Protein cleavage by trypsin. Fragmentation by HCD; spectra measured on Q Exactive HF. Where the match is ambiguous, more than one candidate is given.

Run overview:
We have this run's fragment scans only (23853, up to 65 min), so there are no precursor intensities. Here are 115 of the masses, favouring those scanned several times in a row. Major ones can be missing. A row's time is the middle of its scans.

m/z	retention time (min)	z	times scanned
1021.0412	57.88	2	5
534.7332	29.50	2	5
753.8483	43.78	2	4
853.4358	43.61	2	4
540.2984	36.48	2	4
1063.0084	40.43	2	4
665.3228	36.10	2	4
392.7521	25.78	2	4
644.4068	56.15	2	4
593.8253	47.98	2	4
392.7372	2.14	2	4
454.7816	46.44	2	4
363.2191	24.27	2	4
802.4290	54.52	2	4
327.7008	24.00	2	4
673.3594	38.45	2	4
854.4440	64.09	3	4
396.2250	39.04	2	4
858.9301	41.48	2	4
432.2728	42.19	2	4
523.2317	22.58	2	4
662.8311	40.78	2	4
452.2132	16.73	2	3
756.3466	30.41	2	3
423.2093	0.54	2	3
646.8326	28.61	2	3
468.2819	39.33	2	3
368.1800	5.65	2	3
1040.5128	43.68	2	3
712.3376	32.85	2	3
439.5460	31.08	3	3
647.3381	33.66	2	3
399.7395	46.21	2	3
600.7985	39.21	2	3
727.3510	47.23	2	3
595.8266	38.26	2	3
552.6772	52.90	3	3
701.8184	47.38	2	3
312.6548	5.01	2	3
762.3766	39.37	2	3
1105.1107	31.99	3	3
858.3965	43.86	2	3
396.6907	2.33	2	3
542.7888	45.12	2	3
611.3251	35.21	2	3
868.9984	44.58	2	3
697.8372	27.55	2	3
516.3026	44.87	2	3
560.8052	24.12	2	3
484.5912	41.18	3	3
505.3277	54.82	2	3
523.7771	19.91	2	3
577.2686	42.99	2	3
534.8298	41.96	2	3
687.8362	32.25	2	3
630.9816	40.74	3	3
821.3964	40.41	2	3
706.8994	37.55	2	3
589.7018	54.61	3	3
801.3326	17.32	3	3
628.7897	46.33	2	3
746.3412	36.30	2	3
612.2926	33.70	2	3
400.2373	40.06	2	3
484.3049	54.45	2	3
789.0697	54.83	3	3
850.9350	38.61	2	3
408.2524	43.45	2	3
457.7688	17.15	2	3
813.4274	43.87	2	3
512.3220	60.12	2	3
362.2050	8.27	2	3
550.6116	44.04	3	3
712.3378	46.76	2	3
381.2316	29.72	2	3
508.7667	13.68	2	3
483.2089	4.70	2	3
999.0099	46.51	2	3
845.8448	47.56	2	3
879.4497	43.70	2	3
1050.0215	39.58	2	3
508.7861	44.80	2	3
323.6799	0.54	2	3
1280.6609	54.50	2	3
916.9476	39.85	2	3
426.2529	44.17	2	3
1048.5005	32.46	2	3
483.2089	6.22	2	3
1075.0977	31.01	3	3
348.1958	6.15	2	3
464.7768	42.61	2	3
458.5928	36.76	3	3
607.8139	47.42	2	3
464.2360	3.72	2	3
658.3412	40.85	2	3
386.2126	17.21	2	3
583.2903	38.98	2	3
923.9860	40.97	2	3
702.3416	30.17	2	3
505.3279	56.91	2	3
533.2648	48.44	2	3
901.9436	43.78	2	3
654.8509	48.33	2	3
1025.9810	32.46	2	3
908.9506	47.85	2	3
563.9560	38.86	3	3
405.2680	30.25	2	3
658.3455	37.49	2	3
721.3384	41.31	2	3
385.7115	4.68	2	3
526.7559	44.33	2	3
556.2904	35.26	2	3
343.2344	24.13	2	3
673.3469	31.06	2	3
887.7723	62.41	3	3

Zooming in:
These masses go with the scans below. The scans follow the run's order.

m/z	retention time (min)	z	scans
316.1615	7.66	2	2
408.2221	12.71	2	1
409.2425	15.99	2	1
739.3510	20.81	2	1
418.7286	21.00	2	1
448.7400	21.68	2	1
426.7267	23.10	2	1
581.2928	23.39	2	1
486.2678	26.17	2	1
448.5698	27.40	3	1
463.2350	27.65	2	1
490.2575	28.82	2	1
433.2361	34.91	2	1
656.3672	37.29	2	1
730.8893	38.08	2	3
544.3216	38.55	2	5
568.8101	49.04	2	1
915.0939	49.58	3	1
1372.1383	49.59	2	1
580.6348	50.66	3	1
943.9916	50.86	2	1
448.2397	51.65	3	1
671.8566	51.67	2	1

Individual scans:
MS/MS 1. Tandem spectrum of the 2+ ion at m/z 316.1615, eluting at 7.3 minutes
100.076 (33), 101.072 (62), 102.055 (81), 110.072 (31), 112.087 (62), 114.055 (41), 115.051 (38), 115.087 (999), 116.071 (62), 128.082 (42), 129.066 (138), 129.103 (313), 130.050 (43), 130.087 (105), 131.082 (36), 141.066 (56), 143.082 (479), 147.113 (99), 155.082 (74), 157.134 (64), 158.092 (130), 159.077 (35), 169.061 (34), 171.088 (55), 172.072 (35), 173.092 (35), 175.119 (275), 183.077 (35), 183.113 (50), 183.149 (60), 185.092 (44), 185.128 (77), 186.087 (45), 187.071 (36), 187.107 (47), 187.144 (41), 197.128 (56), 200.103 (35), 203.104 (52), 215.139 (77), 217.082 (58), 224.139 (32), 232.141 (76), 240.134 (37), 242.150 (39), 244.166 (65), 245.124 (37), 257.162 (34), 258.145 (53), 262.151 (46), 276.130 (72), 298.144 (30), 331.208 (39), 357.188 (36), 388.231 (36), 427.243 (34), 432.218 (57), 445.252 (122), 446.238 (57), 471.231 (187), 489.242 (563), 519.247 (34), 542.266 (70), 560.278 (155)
Ions assigned:
| m/z | ion |
|---|---|
| 175.12 | y1 +R |
| 232.14 | y2 +G |
| 489.24 | y5 +AAD |
| 245.12 | y5²⁺ |
| 560.28 | y6 +A |
| 143.08 | b2 +AA |
| 158.09 | y1-NH3 |
| 471.23 | y5-H2O |
| 542.27 | y6-H2O |
| 115.09 | a2 |
| 159.08 | internal AD-CO |
| 187.07 | internal AD |
| 112.09 | R-NH3 immonium |
Best hit: AAAADGR, 0.70

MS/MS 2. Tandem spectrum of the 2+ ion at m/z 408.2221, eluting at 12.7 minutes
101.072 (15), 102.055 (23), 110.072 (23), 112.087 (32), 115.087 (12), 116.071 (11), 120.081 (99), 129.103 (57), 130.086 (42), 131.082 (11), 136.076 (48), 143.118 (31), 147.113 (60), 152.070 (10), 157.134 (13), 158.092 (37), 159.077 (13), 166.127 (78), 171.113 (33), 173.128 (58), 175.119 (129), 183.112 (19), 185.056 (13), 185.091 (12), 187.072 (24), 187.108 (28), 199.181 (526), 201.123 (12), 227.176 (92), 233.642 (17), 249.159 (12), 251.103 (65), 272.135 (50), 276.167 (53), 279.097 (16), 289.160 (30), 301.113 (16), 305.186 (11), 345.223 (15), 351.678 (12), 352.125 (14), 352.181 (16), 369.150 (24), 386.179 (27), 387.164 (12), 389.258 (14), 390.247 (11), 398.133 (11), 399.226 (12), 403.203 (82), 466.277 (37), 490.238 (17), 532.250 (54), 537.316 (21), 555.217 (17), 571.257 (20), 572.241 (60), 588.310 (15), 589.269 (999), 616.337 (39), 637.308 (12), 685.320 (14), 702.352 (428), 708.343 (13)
Ions assigned:
| m/z | ion |
|---|---|
| 175.12 | y1 +R |
| 289.16 | y2 +N |
| 403.20 | y3 +N |
| 532.25 | y4 +E |
| 589.27 | y5 +G |
| 702.35 | y6 +L |
| 351.68 | y6²⁺ |
| 227.18 | b2 +IL |
| 158.09 | y1-NH3 |
| 272.14 | y2-NH3 |
| 386.18 | y3-NH3 |
| 571.26 | y5-H2O |
| 572.24 | y5-NH3 |
| 685.32 | y6-NH3 |
| 199.18 | a2 |
| 143.12 | internal LG-CO |
| 159.08 | internal GE-CO |
| 171.11 | internal LG |
| 187.07 | internal GE |
| 301.11 | internal GEN |
| 102.06 | E immonium |
| 112.09 | R-NH3 immonium |
Best hit: ILGENNR, 0.99

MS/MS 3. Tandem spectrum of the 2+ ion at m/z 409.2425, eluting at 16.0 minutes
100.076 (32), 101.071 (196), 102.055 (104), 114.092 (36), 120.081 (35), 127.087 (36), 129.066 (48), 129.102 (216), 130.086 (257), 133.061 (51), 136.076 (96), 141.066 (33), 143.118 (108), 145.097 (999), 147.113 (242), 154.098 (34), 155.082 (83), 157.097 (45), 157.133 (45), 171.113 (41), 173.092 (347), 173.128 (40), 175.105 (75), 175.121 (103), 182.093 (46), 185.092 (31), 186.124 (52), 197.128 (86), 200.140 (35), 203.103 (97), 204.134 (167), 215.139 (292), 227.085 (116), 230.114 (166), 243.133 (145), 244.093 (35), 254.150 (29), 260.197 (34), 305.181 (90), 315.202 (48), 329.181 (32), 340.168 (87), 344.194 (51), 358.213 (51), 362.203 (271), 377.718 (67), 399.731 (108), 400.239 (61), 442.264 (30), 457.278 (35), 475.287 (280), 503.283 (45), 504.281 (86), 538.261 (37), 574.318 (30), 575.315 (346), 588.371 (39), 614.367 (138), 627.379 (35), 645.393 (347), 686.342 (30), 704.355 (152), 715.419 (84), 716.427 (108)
Ions assigned:
| m/z | ion |
|---|---|
| 147.11 | y1 +K |
| 204.13 | y2 +G |
| 305.18 | y3 +T |
| 362.20 | y4 +G |
| 475.29 | y5 +I |
| 588.37 | y6 +I |
| 645.39 | y7 +G |
| 716.43 | y8 +A |
| 173.09 | b2 +TA |
| 230.11 | b3 +G |
| 129.10 | y1-H2O |
| 130.09 | y1-NH3 |
| 186.12 | y2-H2O |
| 344.19 | y4-H2O |
| 457.28 | y5-H2O |
| 627.38 | y7-H2O |
| 155.08 | b2-H2O |
| 145.10 | a2 |
| 400.24 | precursor-H2O²⁺ |
| 101.07 | internal AG-CO |
| 129.07 | internal AG |
| 143.12 | internal GI-CO |
| 171.11 | internal GI |
| 329.18 | internal IGTG |
Best hit: TAGIIGTGK, 0.99

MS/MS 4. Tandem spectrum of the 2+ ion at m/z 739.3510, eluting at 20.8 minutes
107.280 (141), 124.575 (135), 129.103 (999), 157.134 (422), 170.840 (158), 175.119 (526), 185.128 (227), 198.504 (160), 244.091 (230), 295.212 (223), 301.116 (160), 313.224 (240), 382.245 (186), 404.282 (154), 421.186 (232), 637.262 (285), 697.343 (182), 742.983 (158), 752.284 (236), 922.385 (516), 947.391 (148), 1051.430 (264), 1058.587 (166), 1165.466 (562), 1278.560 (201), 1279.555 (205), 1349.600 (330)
Ions assigned:
| m/z | ion |
|---|---|
| 175.12 | y1 +R |
| 421.19 | y3 +MD |
| 637.26 | y5 +TD |
| 752.28 | y6 +D |
| 922.39 | y8 +GI |
| 1051.43 | y9 +E |
| 1165.47 | y10 +N |
| 1278.56 | y11 +I |
| 1349.60 | y12 +A |
| 313.22 | b3 +KAI |
| 295.21 | b3-H2O |
| 157.13 | internal AI-CO |
| 185.13 | internal AI |
| 244.09 | internal NE |
| 301.12 | internal NEG |
| 1279.56 | y11 13C |
Best hit: KAINEGIDTDMDR, 0.99

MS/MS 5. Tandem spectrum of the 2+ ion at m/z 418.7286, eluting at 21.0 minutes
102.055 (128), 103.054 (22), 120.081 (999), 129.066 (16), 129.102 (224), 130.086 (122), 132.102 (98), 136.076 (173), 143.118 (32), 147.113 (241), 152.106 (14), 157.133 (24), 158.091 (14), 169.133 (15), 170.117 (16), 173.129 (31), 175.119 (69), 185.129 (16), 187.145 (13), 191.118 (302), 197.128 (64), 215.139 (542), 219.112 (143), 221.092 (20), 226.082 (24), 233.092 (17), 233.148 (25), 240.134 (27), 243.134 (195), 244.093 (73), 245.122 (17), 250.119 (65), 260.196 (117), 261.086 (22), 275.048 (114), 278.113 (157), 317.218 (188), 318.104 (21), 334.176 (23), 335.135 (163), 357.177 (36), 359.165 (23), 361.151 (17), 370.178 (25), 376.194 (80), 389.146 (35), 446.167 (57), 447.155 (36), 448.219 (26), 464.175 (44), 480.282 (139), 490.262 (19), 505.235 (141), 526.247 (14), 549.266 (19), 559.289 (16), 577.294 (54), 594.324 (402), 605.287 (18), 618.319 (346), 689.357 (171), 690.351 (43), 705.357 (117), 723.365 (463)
Ions assigned:
| m/z | ion |
|---|---|
| 147.11 | y1 +K |
| 260.20 | y2 +L |
| 317.22 | y3 +G |
| 480.28 | y4 +Y |
| 594.32 | y5 +N |
| 723.37 | y6 +E |
| 243.13 | b2 +LE |
| 357.18 | b3 +N |
| 690.35 | b6 +YGL |
| 129.10 | y1-H2O |
| 130.09 | y1-NH3 |
| 577.29 | y5-NH3 |
| 705.36 | y6-H2O |
| 215.14 | a2 |
| 221.09 | internal YG |
| 226.08 | internal EN-H2O |
| 244.09 | internal EN |
| 250.12 | internal NY-CO |
| 278.11 | internal NY |
| 334.18 | internal YGL |
| 335.14 | internal NYG |
| 448.22 | internal NYGL |
| 464.18 | internal ENYG |
| 102.06 | E immonium |
| 136.08 | Y immonium |
Best hit: LENYGLK, 0.99

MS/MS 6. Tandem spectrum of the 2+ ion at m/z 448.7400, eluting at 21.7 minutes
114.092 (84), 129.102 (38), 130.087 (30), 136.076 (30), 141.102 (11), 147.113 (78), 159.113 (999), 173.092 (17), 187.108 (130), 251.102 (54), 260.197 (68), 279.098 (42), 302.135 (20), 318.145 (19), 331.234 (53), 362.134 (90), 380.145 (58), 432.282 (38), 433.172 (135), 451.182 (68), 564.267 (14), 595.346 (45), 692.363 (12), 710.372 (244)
Ions assigned:
| m/z | ion |
|---|---|
| 147.11 | y1 +K |
| 260.20 | y2 +I |
| 331.23 | y3 +A |
| 432.28 | y4 +T |
| 595.35 | y5 +Y |
| 710.37 | y6 +D |
| 187.11 | b2 +SV |
| 302.14 | b3 +D |
| 129.10 | y1-H2O |
| 130.09 | y1-NH3 |
| 692.36 | y6-H2O |
| 159.11 | a2 |
| 173.09 | internal TA |
| 251.10 | internal DY-CO |
| 279.10 | internal DY |
| 362.13 | internal DYT-H2O |
| 380.15 | internal DYT |
| 451.18 | internal DYTA |
| 136.08 | Y immonium |
Best hit: SVDYTAIK, 0.99

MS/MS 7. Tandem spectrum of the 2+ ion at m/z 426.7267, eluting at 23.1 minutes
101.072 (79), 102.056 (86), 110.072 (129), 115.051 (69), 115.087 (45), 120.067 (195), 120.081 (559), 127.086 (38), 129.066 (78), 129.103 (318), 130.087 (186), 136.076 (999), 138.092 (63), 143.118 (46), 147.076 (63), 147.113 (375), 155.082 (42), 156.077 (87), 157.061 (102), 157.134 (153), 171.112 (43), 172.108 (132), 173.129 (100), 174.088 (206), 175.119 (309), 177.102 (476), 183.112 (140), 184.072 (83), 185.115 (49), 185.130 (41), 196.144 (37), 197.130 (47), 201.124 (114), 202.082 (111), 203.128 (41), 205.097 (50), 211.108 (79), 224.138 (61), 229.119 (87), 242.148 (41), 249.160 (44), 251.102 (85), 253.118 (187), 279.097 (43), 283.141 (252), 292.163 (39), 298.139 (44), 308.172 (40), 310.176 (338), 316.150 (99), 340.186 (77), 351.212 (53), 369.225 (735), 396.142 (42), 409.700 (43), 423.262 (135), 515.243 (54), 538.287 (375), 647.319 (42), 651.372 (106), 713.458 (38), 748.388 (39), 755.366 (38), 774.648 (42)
Ions assigned:
| m/z | ion |
|---|---|
| 147.11 | y1 +K |
| 310.18 | y2 +Y |
| 423.26 | y3 +L |
| 538.29 | y4 +D |
| 651.37 | y5 +I |
| 202.08 | b2 +NS |
| 129.10 | y1-H2O |
| 130.09 | y1-NH3 |
| 184.07 | b2-H2O |
| 298.14 | b3-NH3 |
| 174.09 | a2 |
| 316.15 | internal SID |
| 136.08 | Y immonium |
Best hit: NSIDLYK, 0.99

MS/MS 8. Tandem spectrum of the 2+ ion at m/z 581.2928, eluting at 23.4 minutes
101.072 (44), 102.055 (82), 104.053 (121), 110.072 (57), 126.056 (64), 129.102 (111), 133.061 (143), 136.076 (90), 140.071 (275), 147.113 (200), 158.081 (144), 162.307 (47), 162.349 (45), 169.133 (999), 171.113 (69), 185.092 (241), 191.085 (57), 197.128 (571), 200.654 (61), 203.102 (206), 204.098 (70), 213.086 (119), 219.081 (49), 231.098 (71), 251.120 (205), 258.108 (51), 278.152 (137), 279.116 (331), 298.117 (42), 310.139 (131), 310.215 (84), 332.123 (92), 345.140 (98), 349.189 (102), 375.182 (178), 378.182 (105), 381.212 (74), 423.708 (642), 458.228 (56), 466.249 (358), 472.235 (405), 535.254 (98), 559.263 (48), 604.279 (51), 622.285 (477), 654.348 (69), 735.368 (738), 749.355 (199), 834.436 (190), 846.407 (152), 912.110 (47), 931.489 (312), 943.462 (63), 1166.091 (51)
Ions assigned:
| m/z | ion |
|---|---|
| 147.11 | y1 +K |
| 278.15 | y2 +M |
| 349.19 | y3 +A |
| 535.25 | y5 +GE |
| 622.29 | y6 +S |
| 735.37 | y7 +I |
| 834.44 | y8 +V |
| 931.49 | y9 +P |
| 466.25 | y9²⁺ |
| 231.10 | b2 +ET |
| 129.10 | y1-H2O |
| 604.28 | y6-H2O |
| 213.09 | b2-H2O |
| 310.14 | b3-H2O |
| 102.06 | a1 |
| 203.10 | a2 |
| 258.11 | internal GEA |
| 310.22 | internal PVI |
| 345.14 | internal SGEA |
| 104.05 | M immonium |
Best hit: ETPVISGEAMK, 0.99

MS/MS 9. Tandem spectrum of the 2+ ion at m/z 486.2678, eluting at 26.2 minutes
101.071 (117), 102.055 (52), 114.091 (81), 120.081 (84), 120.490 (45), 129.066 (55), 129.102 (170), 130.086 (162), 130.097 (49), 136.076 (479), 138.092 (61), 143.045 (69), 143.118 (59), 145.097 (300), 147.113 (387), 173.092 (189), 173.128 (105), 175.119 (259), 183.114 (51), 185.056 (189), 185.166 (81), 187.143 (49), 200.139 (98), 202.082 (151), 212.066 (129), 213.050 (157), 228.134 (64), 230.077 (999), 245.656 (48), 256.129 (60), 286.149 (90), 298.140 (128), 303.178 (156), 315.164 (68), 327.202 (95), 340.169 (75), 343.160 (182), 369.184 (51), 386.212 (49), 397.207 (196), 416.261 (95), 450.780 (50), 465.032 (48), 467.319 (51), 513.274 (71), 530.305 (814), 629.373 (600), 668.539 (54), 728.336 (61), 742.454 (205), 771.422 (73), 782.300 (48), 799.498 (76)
Ions assigned:
| m/z | ion |
|---|---|
| 175.12 | y1 +R |
| 303.18 | y2 +Q |
| 416.26 | y3 +L |
| 530.31 | y4 +N |
| 629.37 | y5 +V |
| 742.45 | y6 +L |
| 230.08 | b2 +DN |
| 343.16 | b3 +L |
| 286.15 | y2-NH3 |
| 513.27 | y4-NH3 |
| 212.07 | b2-H2O |
| 213.05 | b2-NH3 |
| 202.08 | a2 |
| 315.16 | a3 |
| 200.14 | internal NL-CO |
| 228.13 | internal NL |
| 327.20 | internal NLV |
| 101.07 | Q immonium |
Best hit: DNLVNLQR, 0.99

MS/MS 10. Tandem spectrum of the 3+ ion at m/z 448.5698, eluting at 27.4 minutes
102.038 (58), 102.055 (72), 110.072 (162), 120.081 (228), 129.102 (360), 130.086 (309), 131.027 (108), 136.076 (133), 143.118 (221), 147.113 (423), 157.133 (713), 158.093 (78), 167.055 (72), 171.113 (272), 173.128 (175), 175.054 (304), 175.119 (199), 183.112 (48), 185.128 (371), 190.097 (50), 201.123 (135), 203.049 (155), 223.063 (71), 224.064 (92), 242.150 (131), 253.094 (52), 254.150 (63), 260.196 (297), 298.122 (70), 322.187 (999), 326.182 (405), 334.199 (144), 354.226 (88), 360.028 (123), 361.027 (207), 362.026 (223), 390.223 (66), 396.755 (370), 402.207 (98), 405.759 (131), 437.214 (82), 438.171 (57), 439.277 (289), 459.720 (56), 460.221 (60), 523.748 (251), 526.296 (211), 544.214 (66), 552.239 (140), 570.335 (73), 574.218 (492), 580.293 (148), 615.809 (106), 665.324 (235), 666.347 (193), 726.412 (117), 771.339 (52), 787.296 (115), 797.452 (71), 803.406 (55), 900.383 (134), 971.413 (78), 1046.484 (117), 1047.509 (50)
Ions assigned:
| m/z | ion |
|---|---|
| 147.11 | y1 +K |
| 260.20 | y2 +L |
| 666.35 | y6 |
| 803.41 | y7 +H |
| 402.21 | y7²⁺ |
| 459.72 | y8²⁺ +D |
| 1046.48 | y10 +GA |
| 523.75 | y10²⁺ |
| 580.29 | y11²⁺ +L |
| 615.81 | y12²⁺ +A |
| 185.13 | b2 +IA |
| 129.10 | y1-H2O |
| 130.09 | y1-NH3 |
| 157.13 | a2 |
| 242.15 | internal ALG |
| 102.06 | E immonium |
| 110.07 | H immonium |
| 136.08 | Y immonium |
| 460.22 | y8²⁺ 13C |
Best hit: IALGADHGGYELK, 0.99

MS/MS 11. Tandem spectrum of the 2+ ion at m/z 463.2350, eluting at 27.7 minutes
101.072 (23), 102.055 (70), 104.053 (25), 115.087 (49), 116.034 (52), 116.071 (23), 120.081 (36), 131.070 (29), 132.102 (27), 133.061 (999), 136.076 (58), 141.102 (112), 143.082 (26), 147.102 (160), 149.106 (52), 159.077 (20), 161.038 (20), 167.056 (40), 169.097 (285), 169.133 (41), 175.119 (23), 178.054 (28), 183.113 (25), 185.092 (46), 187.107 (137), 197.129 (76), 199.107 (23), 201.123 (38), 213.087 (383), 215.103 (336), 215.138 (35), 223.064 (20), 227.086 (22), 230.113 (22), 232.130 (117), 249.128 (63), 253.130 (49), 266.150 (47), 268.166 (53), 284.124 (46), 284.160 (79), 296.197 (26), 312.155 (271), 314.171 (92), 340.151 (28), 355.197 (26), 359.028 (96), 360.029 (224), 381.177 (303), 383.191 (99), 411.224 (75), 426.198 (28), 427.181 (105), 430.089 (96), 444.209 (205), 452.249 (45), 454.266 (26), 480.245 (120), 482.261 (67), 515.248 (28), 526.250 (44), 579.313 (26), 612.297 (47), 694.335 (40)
Ions assigned:
| m/z | ion |
|---|---|
| 133.06 | y1 +N |
| 232.13 | y2 +V |
| 444.21 | y4 +PD |
| 515.25 | y5 +A |
| 612.30 | y6 +P |
| 215.10 | b2 +VD |
| 314.17 | b3 +V |
| 411.22 | b4 +P |
| 482.26 | b5 +A |
| 579.31 | b6 +P |
| 694.34 | b7 +D |
| 116.03 | y1-NH3 |
| 426.20 | y4-H2O |
| 427.18 | y4-NH3 |
| 187.11 | a2 |
| 454.27 | a5 |
| 266.15 | internal PAP |
| 268.17 | internal VPA |
| 284.12 | internal APD |
| 312.16 | internal DVP |
| 381.18 | internal PAPD |
| 383.19 | internal DVPA |
| 480.25 | internal PAPDV |
Best hit: VDVPAPDVN, 0.99

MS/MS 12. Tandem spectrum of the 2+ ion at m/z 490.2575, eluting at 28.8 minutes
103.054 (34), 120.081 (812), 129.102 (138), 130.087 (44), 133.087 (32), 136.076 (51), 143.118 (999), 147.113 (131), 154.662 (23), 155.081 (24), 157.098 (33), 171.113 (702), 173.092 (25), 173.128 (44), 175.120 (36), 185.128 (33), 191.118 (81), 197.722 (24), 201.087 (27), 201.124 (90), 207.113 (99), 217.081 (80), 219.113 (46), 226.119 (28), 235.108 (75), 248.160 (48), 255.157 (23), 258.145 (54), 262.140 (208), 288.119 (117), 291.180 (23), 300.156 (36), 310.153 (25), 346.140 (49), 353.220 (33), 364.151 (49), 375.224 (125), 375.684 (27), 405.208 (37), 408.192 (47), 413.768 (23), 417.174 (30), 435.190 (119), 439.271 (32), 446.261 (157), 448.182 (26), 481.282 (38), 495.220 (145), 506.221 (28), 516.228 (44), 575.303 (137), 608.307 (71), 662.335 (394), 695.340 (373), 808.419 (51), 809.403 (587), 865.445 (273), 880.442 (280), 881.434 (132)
Ions assigned:
| m/z | ion |
|---|---|
| 147.11 | y1 +K |
| 262.14 | y2 +D |
| 375.22 | y3 +L |
| 446.26 | y4 +A |
| 575.30 | y5 +E |
| 662.34 | y6 +S |
| 809.40 | y7 +F |
| 880.44 | y8 +A |
| 171.11 | b2 +VA |
| 129.10 | y1-H2O |
| 130.09 | y1-NH3 |
| 143.12 | a2 |
| 173.09 | internal EA-CO |
| 185.13 | internal AL |
| 191.12 | internal AF-CO |
| 201.09 | internal EA |
| 207.11 | internal FS-CO |
| 217.08 | internal SE |
| 219.11 | internal AF |
| 235.11 | internal FS |
| 288.12 | internal SEA |
| 300.16 | internal ALD |
| 346.14 | internal FSE-H2O |
| 364.15 | internal FSE |
| 435.19 | internal AFSE |
| 120.08 | F immonium |
Best hit: VAFSEALDK, 0.99

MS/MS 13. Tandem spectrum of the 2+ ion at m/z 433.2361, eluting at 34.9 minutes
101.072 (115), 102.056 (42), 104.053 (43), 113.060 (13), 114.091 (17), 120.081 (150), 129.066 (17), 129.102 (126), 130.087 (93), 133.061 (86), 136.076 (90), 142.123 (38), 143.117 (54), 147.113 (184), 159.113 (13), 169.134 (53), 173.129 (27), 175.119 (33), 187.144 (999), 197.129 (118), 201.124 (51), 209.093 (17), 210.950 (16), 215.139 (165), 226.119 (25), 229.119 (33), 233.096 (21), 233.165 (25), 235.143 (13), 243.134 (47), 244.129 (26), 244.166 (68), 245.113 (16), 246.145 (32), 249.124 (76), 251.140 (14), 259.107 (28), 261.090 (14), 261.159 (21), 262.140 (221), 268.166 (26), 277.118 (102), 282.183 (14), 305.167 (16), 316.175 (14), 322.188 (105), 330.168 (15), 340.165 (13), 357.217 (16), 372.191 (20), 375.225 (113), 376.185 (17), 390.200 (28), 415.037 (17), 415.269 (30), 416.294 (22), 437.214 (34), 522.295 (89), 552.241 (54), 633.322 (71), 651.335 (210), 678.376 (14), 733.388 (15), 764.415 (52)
Ions assigned:
| m/z | ion |
|---|---|
| 147.11 | y1 +K |
| 262.14 | y2 +D |
| 375.23 | y3 +L |
| 522.30 | y4 +F |
| 651.34 | y5 +E |
| 764.42 | y6 +L |
| 215.14 | b2 +TL |
| 129.10 | y1-H2O |
| 130.09 | y1-NH3 |
| 244.13 | y2-H2O |
| 245.11 | y2-NH3 |
| 357.22 | y3-H2O |
| 633.32 | y5-H2O |
| 197.13 | b2-H2O |
| 187.14 | a2 |
| 201.12 | internal LD-CO |
| 229.12 | internal LD |
| 233.17 | internal FL-CO |
| 243.13 | internal LE |
| 249.12 | internal EF-CO |
| 259.11 | internal EF-H2O |
| 261.16 | internal FL |
| 277.12 | internal EF |
| 372.19 | internal LEF-H2O |
| 376.19 | internal FLD |
| 390.20 | internal LEF |
| 102.06 | E immonium |
| 120.08 | F immonium |
Best hit: TLEFLDK, 0.99

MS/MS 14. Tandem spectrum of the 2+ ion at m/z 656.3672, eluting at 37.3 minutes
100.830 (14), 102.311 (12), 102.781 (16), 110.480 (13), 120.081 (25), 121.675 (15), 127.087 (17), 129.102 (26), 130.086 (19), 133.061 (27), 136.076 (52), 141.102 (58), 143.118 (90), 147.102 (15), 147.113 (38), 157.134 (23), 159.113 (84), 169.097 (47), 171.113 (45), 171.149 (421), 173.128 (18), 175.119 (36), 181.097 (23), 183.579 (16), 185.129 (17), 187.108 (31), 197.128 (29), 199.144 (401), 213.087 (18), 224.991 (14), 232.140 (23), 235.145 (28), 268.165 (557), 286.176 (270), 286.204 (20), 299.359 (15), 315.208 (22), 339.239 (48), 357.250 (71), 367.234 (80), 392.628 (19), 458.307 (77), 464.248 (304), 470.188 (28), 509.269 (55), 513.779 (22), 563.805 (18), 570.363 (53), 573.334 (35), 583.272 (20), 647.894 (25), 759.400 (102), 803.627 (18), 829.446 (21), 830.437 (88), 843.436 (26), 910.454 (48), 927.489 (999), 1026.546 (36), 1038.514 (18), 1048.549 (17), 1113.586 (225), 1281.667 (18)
Ions assigned:
| m/z | ion |
|---|---|
| 175.12 | y1 +R |
| 232.14 | y2 +G |
| 458.31 | y4 +LL |
| 573.33 | y5 +D |
| 759.40 | y7 +GE |
| 830.44 | y8 +A |
| 927.49 | y9 +P |
| 464.25 | y9²⁺ |
| 1026.55 | y10 +V |
| 513.78 | y10²⁺ |
| 1113.59 | y11 +S |
| 199.14 | b2 +VV |
| 286.18 | b3 +S |
| 910.45 | y9-NH3 |
| 268.17 | b3-H2O |
| 367.23 | b4-H2O |
| 171.15 | a2 |
| 141.10 | internal PA-CO |
| 143.12 | internal LG-CO |
| 159.11 | internal VS-CO |
| 169.10 | internal PA |
| 171.11 | internal LG |
| 187.11 | internal VS |
| 197.13 | internal VP |
| 470.19 | internal PAGED |
| 583.27 | internal PAGEDL |
Best hit: VVSVPAGEDLLGR, 0.99

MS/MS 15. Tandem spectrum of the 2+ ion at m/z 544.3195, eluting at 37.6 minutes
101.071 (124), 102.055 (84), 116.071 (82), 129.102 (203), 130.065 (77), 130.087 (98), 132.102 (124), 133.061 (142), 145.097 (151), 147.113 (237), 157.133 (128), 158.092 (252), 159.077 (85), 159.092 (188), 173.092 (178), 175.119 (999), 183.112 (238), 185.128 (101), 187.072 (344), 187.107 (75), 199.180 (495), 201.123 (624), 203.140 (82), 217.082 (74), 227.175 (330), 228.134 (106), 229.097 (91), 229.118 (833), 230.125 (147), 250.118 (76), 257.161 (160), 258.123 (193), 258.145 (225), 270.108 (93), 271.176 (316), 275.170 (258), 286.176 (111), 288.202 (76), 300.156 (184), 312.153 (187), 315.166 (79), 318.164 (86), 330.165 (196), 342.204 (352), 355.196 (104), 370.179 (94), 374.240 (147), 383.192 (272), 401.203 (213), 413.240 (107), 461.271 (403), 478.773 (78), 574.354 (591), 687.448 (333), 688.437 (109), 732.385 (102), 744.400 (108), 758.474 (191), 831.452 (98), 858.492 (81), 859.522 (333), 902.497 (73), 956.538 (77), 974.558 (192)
Ions assigned:
| m/z | ion |
|---|---|
| 147.11 | y1 +K |
| 275.17 | y2 +Q |
| 374.24 | y3 +V |
| 461.27 | y4 +S |
| 574.35 | y5 +I |
| 758.47 | y7 +AI |
| 859.52 | y8 +T |
| 974.56 | y9 +D |
| 229.12 | b2 +LD |
| 330.17 | b3 +T |
| 401.20 | b4 +A |
| 129.10 | y1-H2O |
| 130.09 | y1-NH3 |
| 257.16 | y2-H2O |
| 258.15 | y2-NH3 |
| 956.54 | y9-H2O |
| 478.77 | y9-H2O²⁺ |
| 312.15 | b3-H2O |
| 383.19 | b4-H2O |
| 201.12 | a2 |
| 145.10 | internal TA-CO |
| 157.13 | internal AI-CO |
| 173.09 | internal TA |
| 185.13 | internal AI |
| 187.11 | internal SV |
| 199.18 | internal II-CO |
| 217.08 | internal DT |
| 227.18 | internal II |
| 228.13 | internal VQ |
| 286.18 | internal TAI |
| 315.17 | internal SVQ |
| 101.07 | Q immonium |
Best hit: LDTAIISVQK, 0.99

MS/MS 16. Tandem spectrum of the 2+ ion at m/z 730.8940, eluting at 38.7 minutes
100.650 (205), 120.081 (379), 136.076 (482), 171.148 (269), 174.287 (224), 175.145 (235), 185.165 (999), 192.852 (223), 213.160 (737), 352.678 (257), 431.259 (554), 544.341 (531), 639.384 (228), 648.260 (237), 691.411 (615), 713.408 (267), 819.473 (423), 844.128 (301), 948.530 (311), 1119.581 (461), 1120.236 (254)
Ions assigned: no assignments
Best hit: no peptide assigned

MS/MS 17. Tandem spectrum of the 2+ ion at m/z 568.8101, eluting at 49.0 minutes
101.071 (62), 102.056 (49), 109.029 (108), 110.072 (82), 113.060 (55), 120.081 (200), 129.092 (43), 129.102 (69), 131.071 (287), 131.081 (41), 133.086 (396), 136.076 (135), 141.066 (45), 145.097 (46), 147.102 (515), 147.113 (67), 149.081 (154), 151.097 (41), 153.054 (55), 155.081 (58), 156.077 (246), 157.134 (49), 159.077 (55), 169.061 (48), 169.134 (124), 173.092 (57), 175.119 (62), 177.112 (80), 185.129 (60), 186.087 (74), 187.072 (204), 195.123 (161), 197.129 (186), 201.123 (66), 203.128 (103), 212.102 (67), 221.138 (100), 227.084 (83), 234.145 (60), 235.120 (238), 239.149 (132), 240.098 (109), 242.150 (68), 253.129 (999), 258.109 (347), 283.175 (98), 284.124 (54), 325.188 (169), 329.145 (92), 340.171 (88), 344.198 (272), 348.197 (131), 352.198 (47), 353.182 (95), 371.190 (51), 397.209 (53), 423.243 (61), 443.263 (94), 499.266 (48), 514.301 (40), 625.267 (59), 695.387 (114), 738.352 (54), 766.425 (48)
Ions assigned:
| m/z | ion |
|---|---|
| 156.08 | y1 +H |
| 253.13 | y2 +P |
| 352.20 | y3 +V |
| 499.27 | y4 +F |
| 695.39 | y6 +PV |
| 348.20 | y6²⁺ |
| 766.43 | y7 +A |
| 187.07 | b2 +EG |
| 258.11 | b3 +A |
| 371.19 | b4 +L |
| 235.12 | y2-H2O |
| 169.06 | b2-H2O |
| 240.10 | b3-H2O |
| 353.18 | b4-H2O |
| 102.06 | a1 |
| 159.08 | a2 |
| 242.15 | internal GAL |
| 344.20 | internal PVF |
| 443.26 | internal PVFV |
| 110.07 | H immonium |
| 120.08 | F immonium |
Best hit: EGALAPVFVPH, 0.99

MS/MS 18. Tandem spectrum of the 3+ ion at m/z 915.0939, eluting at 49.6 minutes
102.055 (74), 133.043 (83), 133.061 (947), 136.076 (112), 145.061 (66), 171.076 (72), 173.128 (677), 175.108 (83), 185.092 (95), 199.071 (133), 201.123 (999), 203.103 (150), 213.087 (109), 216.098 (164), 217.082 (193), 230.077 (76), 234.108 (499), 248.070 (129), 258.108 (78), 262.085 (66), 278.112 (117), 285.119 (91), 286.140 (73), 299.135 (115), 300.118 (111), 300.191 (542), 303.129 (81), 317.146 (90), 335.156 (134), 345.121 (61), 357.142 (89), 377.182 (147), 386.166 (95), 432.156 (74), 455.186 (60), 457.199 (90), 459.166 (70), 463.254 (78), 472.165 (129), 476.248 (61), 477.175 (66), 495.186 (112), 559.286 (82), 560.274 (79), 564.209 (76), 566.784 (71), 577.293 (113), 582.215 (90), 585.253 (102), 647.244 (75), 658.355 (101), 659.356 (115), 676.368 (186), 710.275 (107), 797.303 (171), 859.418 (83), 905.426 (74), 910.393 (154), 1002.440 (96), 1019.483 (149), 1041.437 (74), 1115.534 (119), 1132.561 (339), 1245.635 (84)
Ions assigned:
| m/z | ion |
|---|---|
| 133.06 | y1 +N |
| 234.11 | y2 +T |
| 335.16 | y3 +T |
| 495.19 | y4 +C[Carbamidomethyl] |
| 582.22 | y5 +S |
| 710.28 | y7 +GA |
| 797.30 | y8 +S |
| 910.39 | y9 +I |
| 201.12 | b2 +TV |
| 300.19 | b3 +V |
| 463.25 | b4 +Y |
| 577.29 | b5 +N |
| 676.37 | b6 +V |
| 905.43 | b8 +ND |
| 1019.48 | b9 +N |
| 1132.56 | b10 +I |
| 1245.64 | b11 +L |
| 216.10 | y2-H2O |
| 217.08 | y2-NH3 |
| 317.15 | y3-H2O |
| 477.18 | y4-H2O |
| 564.21 | y5-H2O |
| 559.29 | b5-H2O |
| 560.27 | b5-NH3 |
| 658.36 | b6-H2O |
| 1115.53 | b10-NH3 |
| 173.13 | a2 |
| 145.06 | internal GS |
| 175.11 | internal TT-CO |
| 185.09 | internal TT-H2O |
| 203.10 | internal TT |
| 230.08 | internal ND |
| 248.07 | internal SC[Carbamidomethyl] |
| 262.09 | internal C[Carbamidomethyl]T |
| 278.11 | internal YN |
| 286.14 | internal LDG |
| 303.13 | internal SGAS |
| 377.18 | internal VYN |
| 457.20 | internal NDNI |
| 476.25 | internal VVYN |
| 102.06 | E immonium |
| 133.04 | C(cam) immonium |
| 136.08 | Y immonium |
Best hit: TVVYNVNDNILDGSETVISGASC[Carbamidomethyl]TTN, 0.99

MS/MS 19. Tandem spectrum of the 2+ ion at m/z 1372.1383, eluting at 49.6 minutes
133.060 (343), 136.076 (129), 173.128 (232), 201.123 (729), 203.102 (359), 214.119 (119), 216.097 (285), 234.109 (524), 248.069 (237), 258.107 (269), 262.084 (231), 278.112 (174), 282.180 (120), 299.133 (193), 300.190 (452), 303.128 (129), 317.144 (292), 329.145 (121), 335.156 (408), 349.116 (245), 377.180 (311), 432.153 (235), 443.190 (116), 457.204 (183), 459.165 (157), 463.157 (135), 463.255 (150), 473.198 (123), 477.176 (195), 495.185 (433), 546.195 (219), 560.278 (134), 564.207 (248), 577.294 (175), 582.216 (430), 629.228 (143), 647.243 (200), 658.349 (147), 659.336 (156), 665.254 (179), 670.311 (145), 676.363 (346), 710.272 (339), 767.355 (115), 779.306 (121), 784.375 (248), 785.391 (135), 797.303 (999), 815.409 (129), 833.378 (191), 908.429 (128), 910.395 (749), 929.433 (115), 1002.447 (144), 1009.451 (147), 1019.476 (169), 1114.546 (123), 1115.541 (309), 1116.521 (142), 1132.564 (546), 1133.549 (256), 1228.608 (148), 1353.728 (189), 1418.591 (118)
Same neutral mass as scan 18, in a different charge state and at about the same time. Recurring here: that scan's y1, y2, y3, y4, y5, y7, y8 and y9.
Ions assigned:
| m/z | ion |
|---|---|
| 133.06 | y1 +N |
| 234.11 | y2 +T |
| 335.16 | y3 +T |
| 495.19 | y4 +C[Carbamidomethyl] |
| 582.22 | y5 +S |
| 710.27 | y7 +GA |
| 797.30 | y8 +S |
| 910.40 | y9 +I |
| 1009.45 | y10 +V |
| 201.12 | b2 +TV |
| 300.19 | b3 +V |
| 463.26 | b4 +Y |
| 577.29 | b5 +N |
| 676.36 | b6 +V |
| 1019.48 | b9 +NDN |
| 1132.56 | b10 +I |
| 216.10 | y2-H2O |
| 317.14 | y3-H2O |
| 477.18 | y4-H2O |
| 564.21 | y5-H2O |
| 779.31 | y8-H2O |
| 282.18 | b3-H2O |
| 560.28 | b5-NH3 |
| 658.35 | b6-H2O |
| 659.34 | b6-NH3 |
| 1002.45 | b9-NH3 |
| 1114.55 | b10-H2O |
| 1115.54 | b10-NH3 |
| 1228.61 | b11-NH3 |
| 173.13 | a2 |
| 203.10 | internal TT |
| 214.12 | internal NV |
| 248.07 | internal SC[Carbamidomethyl] |
| 262.08 | internal C[Carbamidomethyl]T |
| 278.11 | internal YN |
| 303.13 | internal SGAS |
| 329.15 | internal VND |
| 349.12 | internal SC[Carbamidomethyl]T |
| 377.18 | internal VYN |
| 443.19 | internal NVND |
| 457.20 | internal NDNI |
| 136.08 | Y immonium |
Best hit: TVVYNVNDNILDGSETVISGASC[Carbamidomethyl]TTN, 0.99

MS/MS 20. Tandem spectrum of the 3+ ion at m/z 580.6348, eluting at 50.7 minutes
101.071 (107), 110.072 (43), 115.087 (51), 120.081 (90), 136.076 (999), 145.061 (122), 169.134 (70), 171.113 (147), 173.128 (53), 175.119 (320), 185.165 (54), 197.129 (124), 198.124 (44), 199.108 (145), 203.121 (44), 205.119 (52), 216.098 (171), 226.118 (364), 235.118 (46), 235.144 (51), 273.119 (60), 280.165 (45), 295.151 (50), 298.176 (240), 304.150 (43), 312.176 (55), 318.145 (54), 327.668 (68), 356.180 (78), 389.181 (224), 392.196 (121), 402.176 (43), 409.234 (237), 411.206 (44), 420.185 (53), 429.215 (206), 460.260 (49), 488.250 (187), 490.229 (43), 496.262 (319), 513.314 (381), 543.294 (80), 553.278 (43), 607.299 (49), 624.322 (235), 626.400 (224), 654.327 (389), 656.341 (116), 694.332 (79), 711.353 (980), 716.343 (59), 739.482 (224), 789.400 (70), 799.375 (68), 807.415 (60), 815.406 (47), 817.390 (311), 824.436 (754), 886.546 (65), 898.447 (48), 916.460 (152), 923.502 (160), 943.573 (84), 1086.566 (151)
Ions assigned:
| m/z | ion |
|---|---|
| 175.12 | y1 +R |
| 312.18 | y2 +H |
| 409.23 | y3 +P |
| 205.12 | y3²⁺ |
| 496.26 | y4 +S |
| 624.32 | y5 +Q |
| 711.35 | y6 +S |
| 356.18 | y6²⁺ |
| 824.44 | y7 +I |
| 923.50 | y8 +V |
| 1086.57 | y9 +Y |
| 656.34 | y11²⁺ +PQ |
| 199.11 | b2 +TP |
| 298.18 | b3 +V |
| 429.22 | b4 +M |
| 654.33 | b6 +PQ |
| 817.39 | b7 +Y |
| 916.46 | b8 +V |
| 295.15 | y2-NH3 |
| 607.30 | y5-NH3 |
| 304.15 | y5-NH3²⁺ |
| 694.33 | y6-NH3 |
| 807.42 | y7-NH3 |
| 280.17 | b3-H2O |
| 411.21 | b4-H2O |
| 799.38 | b7-H2O |
| 898.45 | b8-H2O |
| 171.11 | a2 |
| 789.40 | a7 |
| 169.13 | internal PV-CO |
| 197.13 | internal PV |
| 198.12 | internal PQ-CO |
| 216.10 | internal SQ |
| 226.12 | internal PQ |
| 235.12 | internal PH |
| 389.18 | internal PQY |
| 488.25 | internal PQYV |
| 553.28 | internal PVMPQ |
| 716.34 | internal PVMPQY |
| 101.07 | Q immonium |
| 110.07 | H immonium |
| 136.08 | Y immonium |
Best hit: TPVMPQYVISQSPHR, 0.98

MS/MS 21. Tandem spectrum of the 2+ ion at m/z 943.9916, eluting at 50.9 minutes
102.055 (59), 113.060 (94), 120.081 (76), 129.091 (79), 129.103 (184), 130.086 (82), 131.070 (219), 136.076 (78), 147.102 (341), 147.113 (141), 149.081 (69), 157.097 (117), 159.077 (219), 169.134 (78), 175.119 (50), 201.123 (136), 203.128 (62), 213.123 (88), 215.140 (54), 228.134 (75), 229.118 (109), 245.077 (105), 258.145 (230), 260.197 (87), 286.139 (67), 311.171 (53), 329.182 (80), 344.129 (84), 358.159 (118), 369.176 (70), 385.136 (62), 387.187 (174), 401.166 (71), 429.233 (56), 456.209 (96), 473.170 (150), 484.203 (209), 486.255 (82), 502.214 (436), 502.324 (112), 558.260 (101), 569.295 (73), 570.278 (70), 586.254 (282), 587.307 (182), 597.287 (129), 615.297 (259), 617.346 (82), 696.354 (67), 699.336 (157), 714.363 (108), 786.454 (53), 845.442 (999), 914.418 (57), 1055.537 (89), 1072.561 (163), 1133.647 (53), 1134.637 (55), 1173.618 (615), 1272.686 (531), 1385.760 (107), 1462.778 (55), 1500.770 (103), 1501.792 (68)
Ions assigned:
| m/z | ion |
|---|---|
| 147.11 | y1 +K |
| 260.20 | y2 +I |
| 502.32 | y4 +EL |
| 617.35 | y5 +D |
| 845.44 | y7 +PM |
| 1072.56 | y9 +QV |
| 1173.62 | y10 +T |
| 587.31 | y10²⁺ |
| 1272.69 | y11 +V |
| 1385.76 | y12 +I |
| 159.08 | b2 +TG |
| 258.15 | b3 +V |
| 387.19 | b4 +E |
| 502.21 | b5 +D |
| 615.30 | b6 +I |
| 714.36 | b7 +V |
| 129.10 | y1-H2O |
| 130.09 | y1-NH3 |
| 1055.54 | y9-NH3 |
| 369.18 | b4-H2O |
| 484.20 | b5-H2O |
| 597.29 | b6-H2O |
| 696.35 | b7-H2O |
| 157.10 | internal GV |
| 201.12 | internal VT |
| 228.13 | internal QV |
| 229.12 | internal VE |
| 245.08 | internal ED |
| 286.14 | internal GVE |
| 311.17 | internal VTQ-H2O |
| 329.18 | internal VTQ |
| 344.13 | internal PMD |
| 358.16 | internal EDI |
| 401.17 | internal GVED |
| 429.23 | internal DIVT |
| 473.17 | internal PMDE |
| 586.25 | internal PMDEL |
| 699.34 | internal PMDELI |
| 102.06 | E immonium |
Best hit: TGVEDIVTQVPMDELIK, 0.99

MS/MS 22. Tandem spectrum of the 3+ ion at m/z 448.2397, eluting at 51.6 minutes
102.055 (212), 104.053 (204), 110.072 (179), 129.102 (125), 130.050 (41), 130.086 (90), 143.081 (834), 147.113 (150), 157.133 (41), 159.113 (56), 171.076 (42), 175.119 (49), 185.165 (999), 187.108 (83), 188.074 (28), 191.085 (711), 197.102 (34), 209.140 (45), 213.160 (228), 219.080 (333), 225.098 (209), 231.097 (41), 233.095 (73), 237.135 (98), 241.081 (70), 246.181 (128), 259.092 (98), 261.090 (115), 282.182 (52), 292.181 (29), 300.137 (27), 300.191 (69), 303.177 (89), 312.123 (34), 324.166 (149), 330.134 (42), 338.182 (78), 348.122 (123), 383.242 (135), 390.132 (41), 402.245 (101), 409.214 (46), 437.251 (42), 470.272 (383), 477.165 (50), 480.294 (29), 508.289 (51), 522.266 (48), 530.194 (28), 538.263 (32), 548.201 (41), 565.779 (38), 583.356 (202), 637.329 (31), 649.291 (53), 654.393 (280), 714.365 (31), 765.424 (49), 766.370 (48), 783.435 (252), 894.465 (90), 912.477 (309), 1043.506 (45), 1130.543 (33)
Ions assigned:
| m/z | ion |
|---|---|
| 147.11 | y1 +K |
| 246.18 | y2 +V |
| 383.24 | y3 +H |
| 470.27 | y4 +S |
| 583.36 | y5 +I |
| 292.18 | y5²⁺ |
| 654.39 | y6 +A |
| 783.44 | y7 +E |
| 912.48 | y8 +E |
| 522.27 | y9²⁺ +M |
| 1130.54 | y10 +S |
| 565.78 | y10²⁺ |
| 213.16 | b2 +IV |
| 300.19 | b3 +S |
| 129.10 | y1-H2O |
| 130.09 | y1-NH3 |
| 765.42 | y7-H2O |
| 894.47 | y8-H2O |
| 282.18 | b3-H2O |
| 185.17 | a2 |
| 159.11 | internal VS-CO |
| 187.11 | internal VS |
| 191.09 | internal SM-CO |
| 197.10 | internal SH-CO |
| 209.14 | internal HV-CO |
| 219.08 | internal SM |
| 225.10 | internal SH |
| 231.10 | internal EE-CO |
| 233.10 | internal ME-CO |
| 237.14 | internal HV |
| 241.08 | internal EE-H2O |
| 259.09 | internal EE |
| 261.09 | internal ME |
| 324.17 | internal SHV |
| 338.18 | internal ISH |
| 348.12 | internal SME |
| 390.13 | internal MEE |
| 437.25 | internal ISHV |
| 477.17 | internal SMEE |
| 102.06 | E immonium |
| 104.05 | M immonium |
| 110.07 | H immonium |
Best hit: IVSMEEAISHVK, 0.99

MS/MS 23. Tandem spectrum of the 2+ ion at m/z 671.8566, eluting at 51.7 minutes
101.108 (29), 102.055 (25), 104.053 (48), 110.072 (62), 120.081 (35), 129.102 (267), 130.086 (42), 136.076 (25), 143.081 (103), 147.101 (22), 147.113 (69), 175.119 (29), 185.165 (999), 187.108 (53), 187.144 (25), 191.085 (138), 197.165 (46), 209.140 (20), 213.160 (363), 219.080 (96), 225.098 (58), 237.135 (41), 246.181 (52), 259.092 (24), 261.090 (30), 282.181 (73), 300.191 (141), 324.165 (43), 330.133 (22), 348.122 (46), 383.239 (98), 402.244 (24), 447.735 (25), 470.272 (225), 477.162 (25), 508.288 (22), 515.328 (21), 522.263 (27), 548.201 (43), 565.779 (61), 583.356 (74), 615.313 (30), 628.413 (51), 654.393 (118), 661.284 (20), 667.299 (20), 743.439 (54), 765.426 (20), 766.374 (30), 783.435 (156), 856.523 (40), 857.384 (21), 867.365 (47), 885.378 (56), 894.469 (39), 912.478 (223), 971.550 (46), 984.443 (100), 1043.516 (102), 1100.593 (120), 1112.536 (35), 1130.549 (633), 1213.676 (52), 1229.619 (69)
The same neutral mass as scan 22, in a different charge state and at about the same time. Recurring here: scan 22's y4, y5, y6, y7, y8, y9²⁺, y10 and y10²⁺.
Ions assigned:
| m/z | ion |
|---|---|
| 147.11 | y1 +K |
| 246.18 | y2 +V |
| 383.24 | y3 +H |
| 470.27 | y4 +S |
| 583.36 | y5 +I |
| 654.39 | y6 +A |
| 783.44 | y7 +E |
| 912.48 | y8 +E |
| 1043.52 | y9 +M |
| 522.26 | y9²⁺ |
| 1130.55 | y10 +S |
| 565.78 | y10²⁺ |
| 1229.62 | y11 +V |
| 615.31 | y11²⁺ |
| 213.16 | b2 +IV |
| 300.19 | b3 +S |
| 129.10 | y1-H2O |
| 130.09 | y1-NH3 |
| 765.43 | y7-H2O |
| 894.47 | y8-H2O |
| 447.74 | y8-H2O²⁺ |
| 1112.54 | y10-H2O |
| 282.18 | b3-H2O |
| 185.17 | a2 |
| 187.11 | internal VS |
| 191.09 | internal SM-CO |
| 209.14 | internal HV-CO |
| 219.08 | internal SM |
| 225.10 | internal SH |
| 237.14 | internal HV |
| 259.09 | internal EE |
| 261.09 | internal ME |
| 324.17 | internal SHV |
| 348.12 | internal SME |
| 477.16 | internal SMEE |
| 101.11 | K immonium |
| 102.06 | E immonium |
| 104.05 | M immonium |
| 110.07 | H immonium |
Best hit: IVSMEEAISHVK, 0.99

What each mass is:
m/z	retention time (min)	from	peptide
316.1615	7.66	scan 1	AAAADGR (uncertain)
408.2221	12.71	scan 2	ILGENNR
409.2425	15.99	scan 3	TAGIIGTGK
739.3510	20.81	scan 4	KAINEGIDTDMDR
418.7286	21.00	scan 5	LENYGLK
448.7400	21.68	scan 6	SVDYTAIK
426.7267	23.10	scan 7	NSIDLYK
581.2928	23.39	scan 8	ETPVISGEAMK
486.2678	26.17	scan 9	DNLVNLQR
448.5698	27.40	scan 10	IALGADHGGYELK
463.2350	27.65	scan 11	VDVPAPDVN
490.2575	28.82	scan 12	VAFSEALDK
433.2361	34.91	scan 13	TLEFLDK
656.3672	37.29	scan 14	VVSVPAGEDLLGR
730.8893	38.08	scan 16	unknown
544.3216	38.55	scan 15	LDTAIISVQK
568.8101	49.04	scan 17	EGALAPVFVPH
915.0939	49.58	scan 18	TVVYNVNDNILDGSETVISGASC[Carbamidomethyl]TTN
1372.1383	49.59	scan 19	TVVYNVNDNILDGSETVISGASC[Carbamidomethyl]TTN
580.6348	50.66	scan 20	TPVMPQYVISQSPHR
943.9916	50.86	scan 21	TGVEDIVTQVPMDELIK
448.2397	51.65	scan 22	IVSMEEAISHVK
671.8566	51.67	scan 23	IVSMEEAISHVK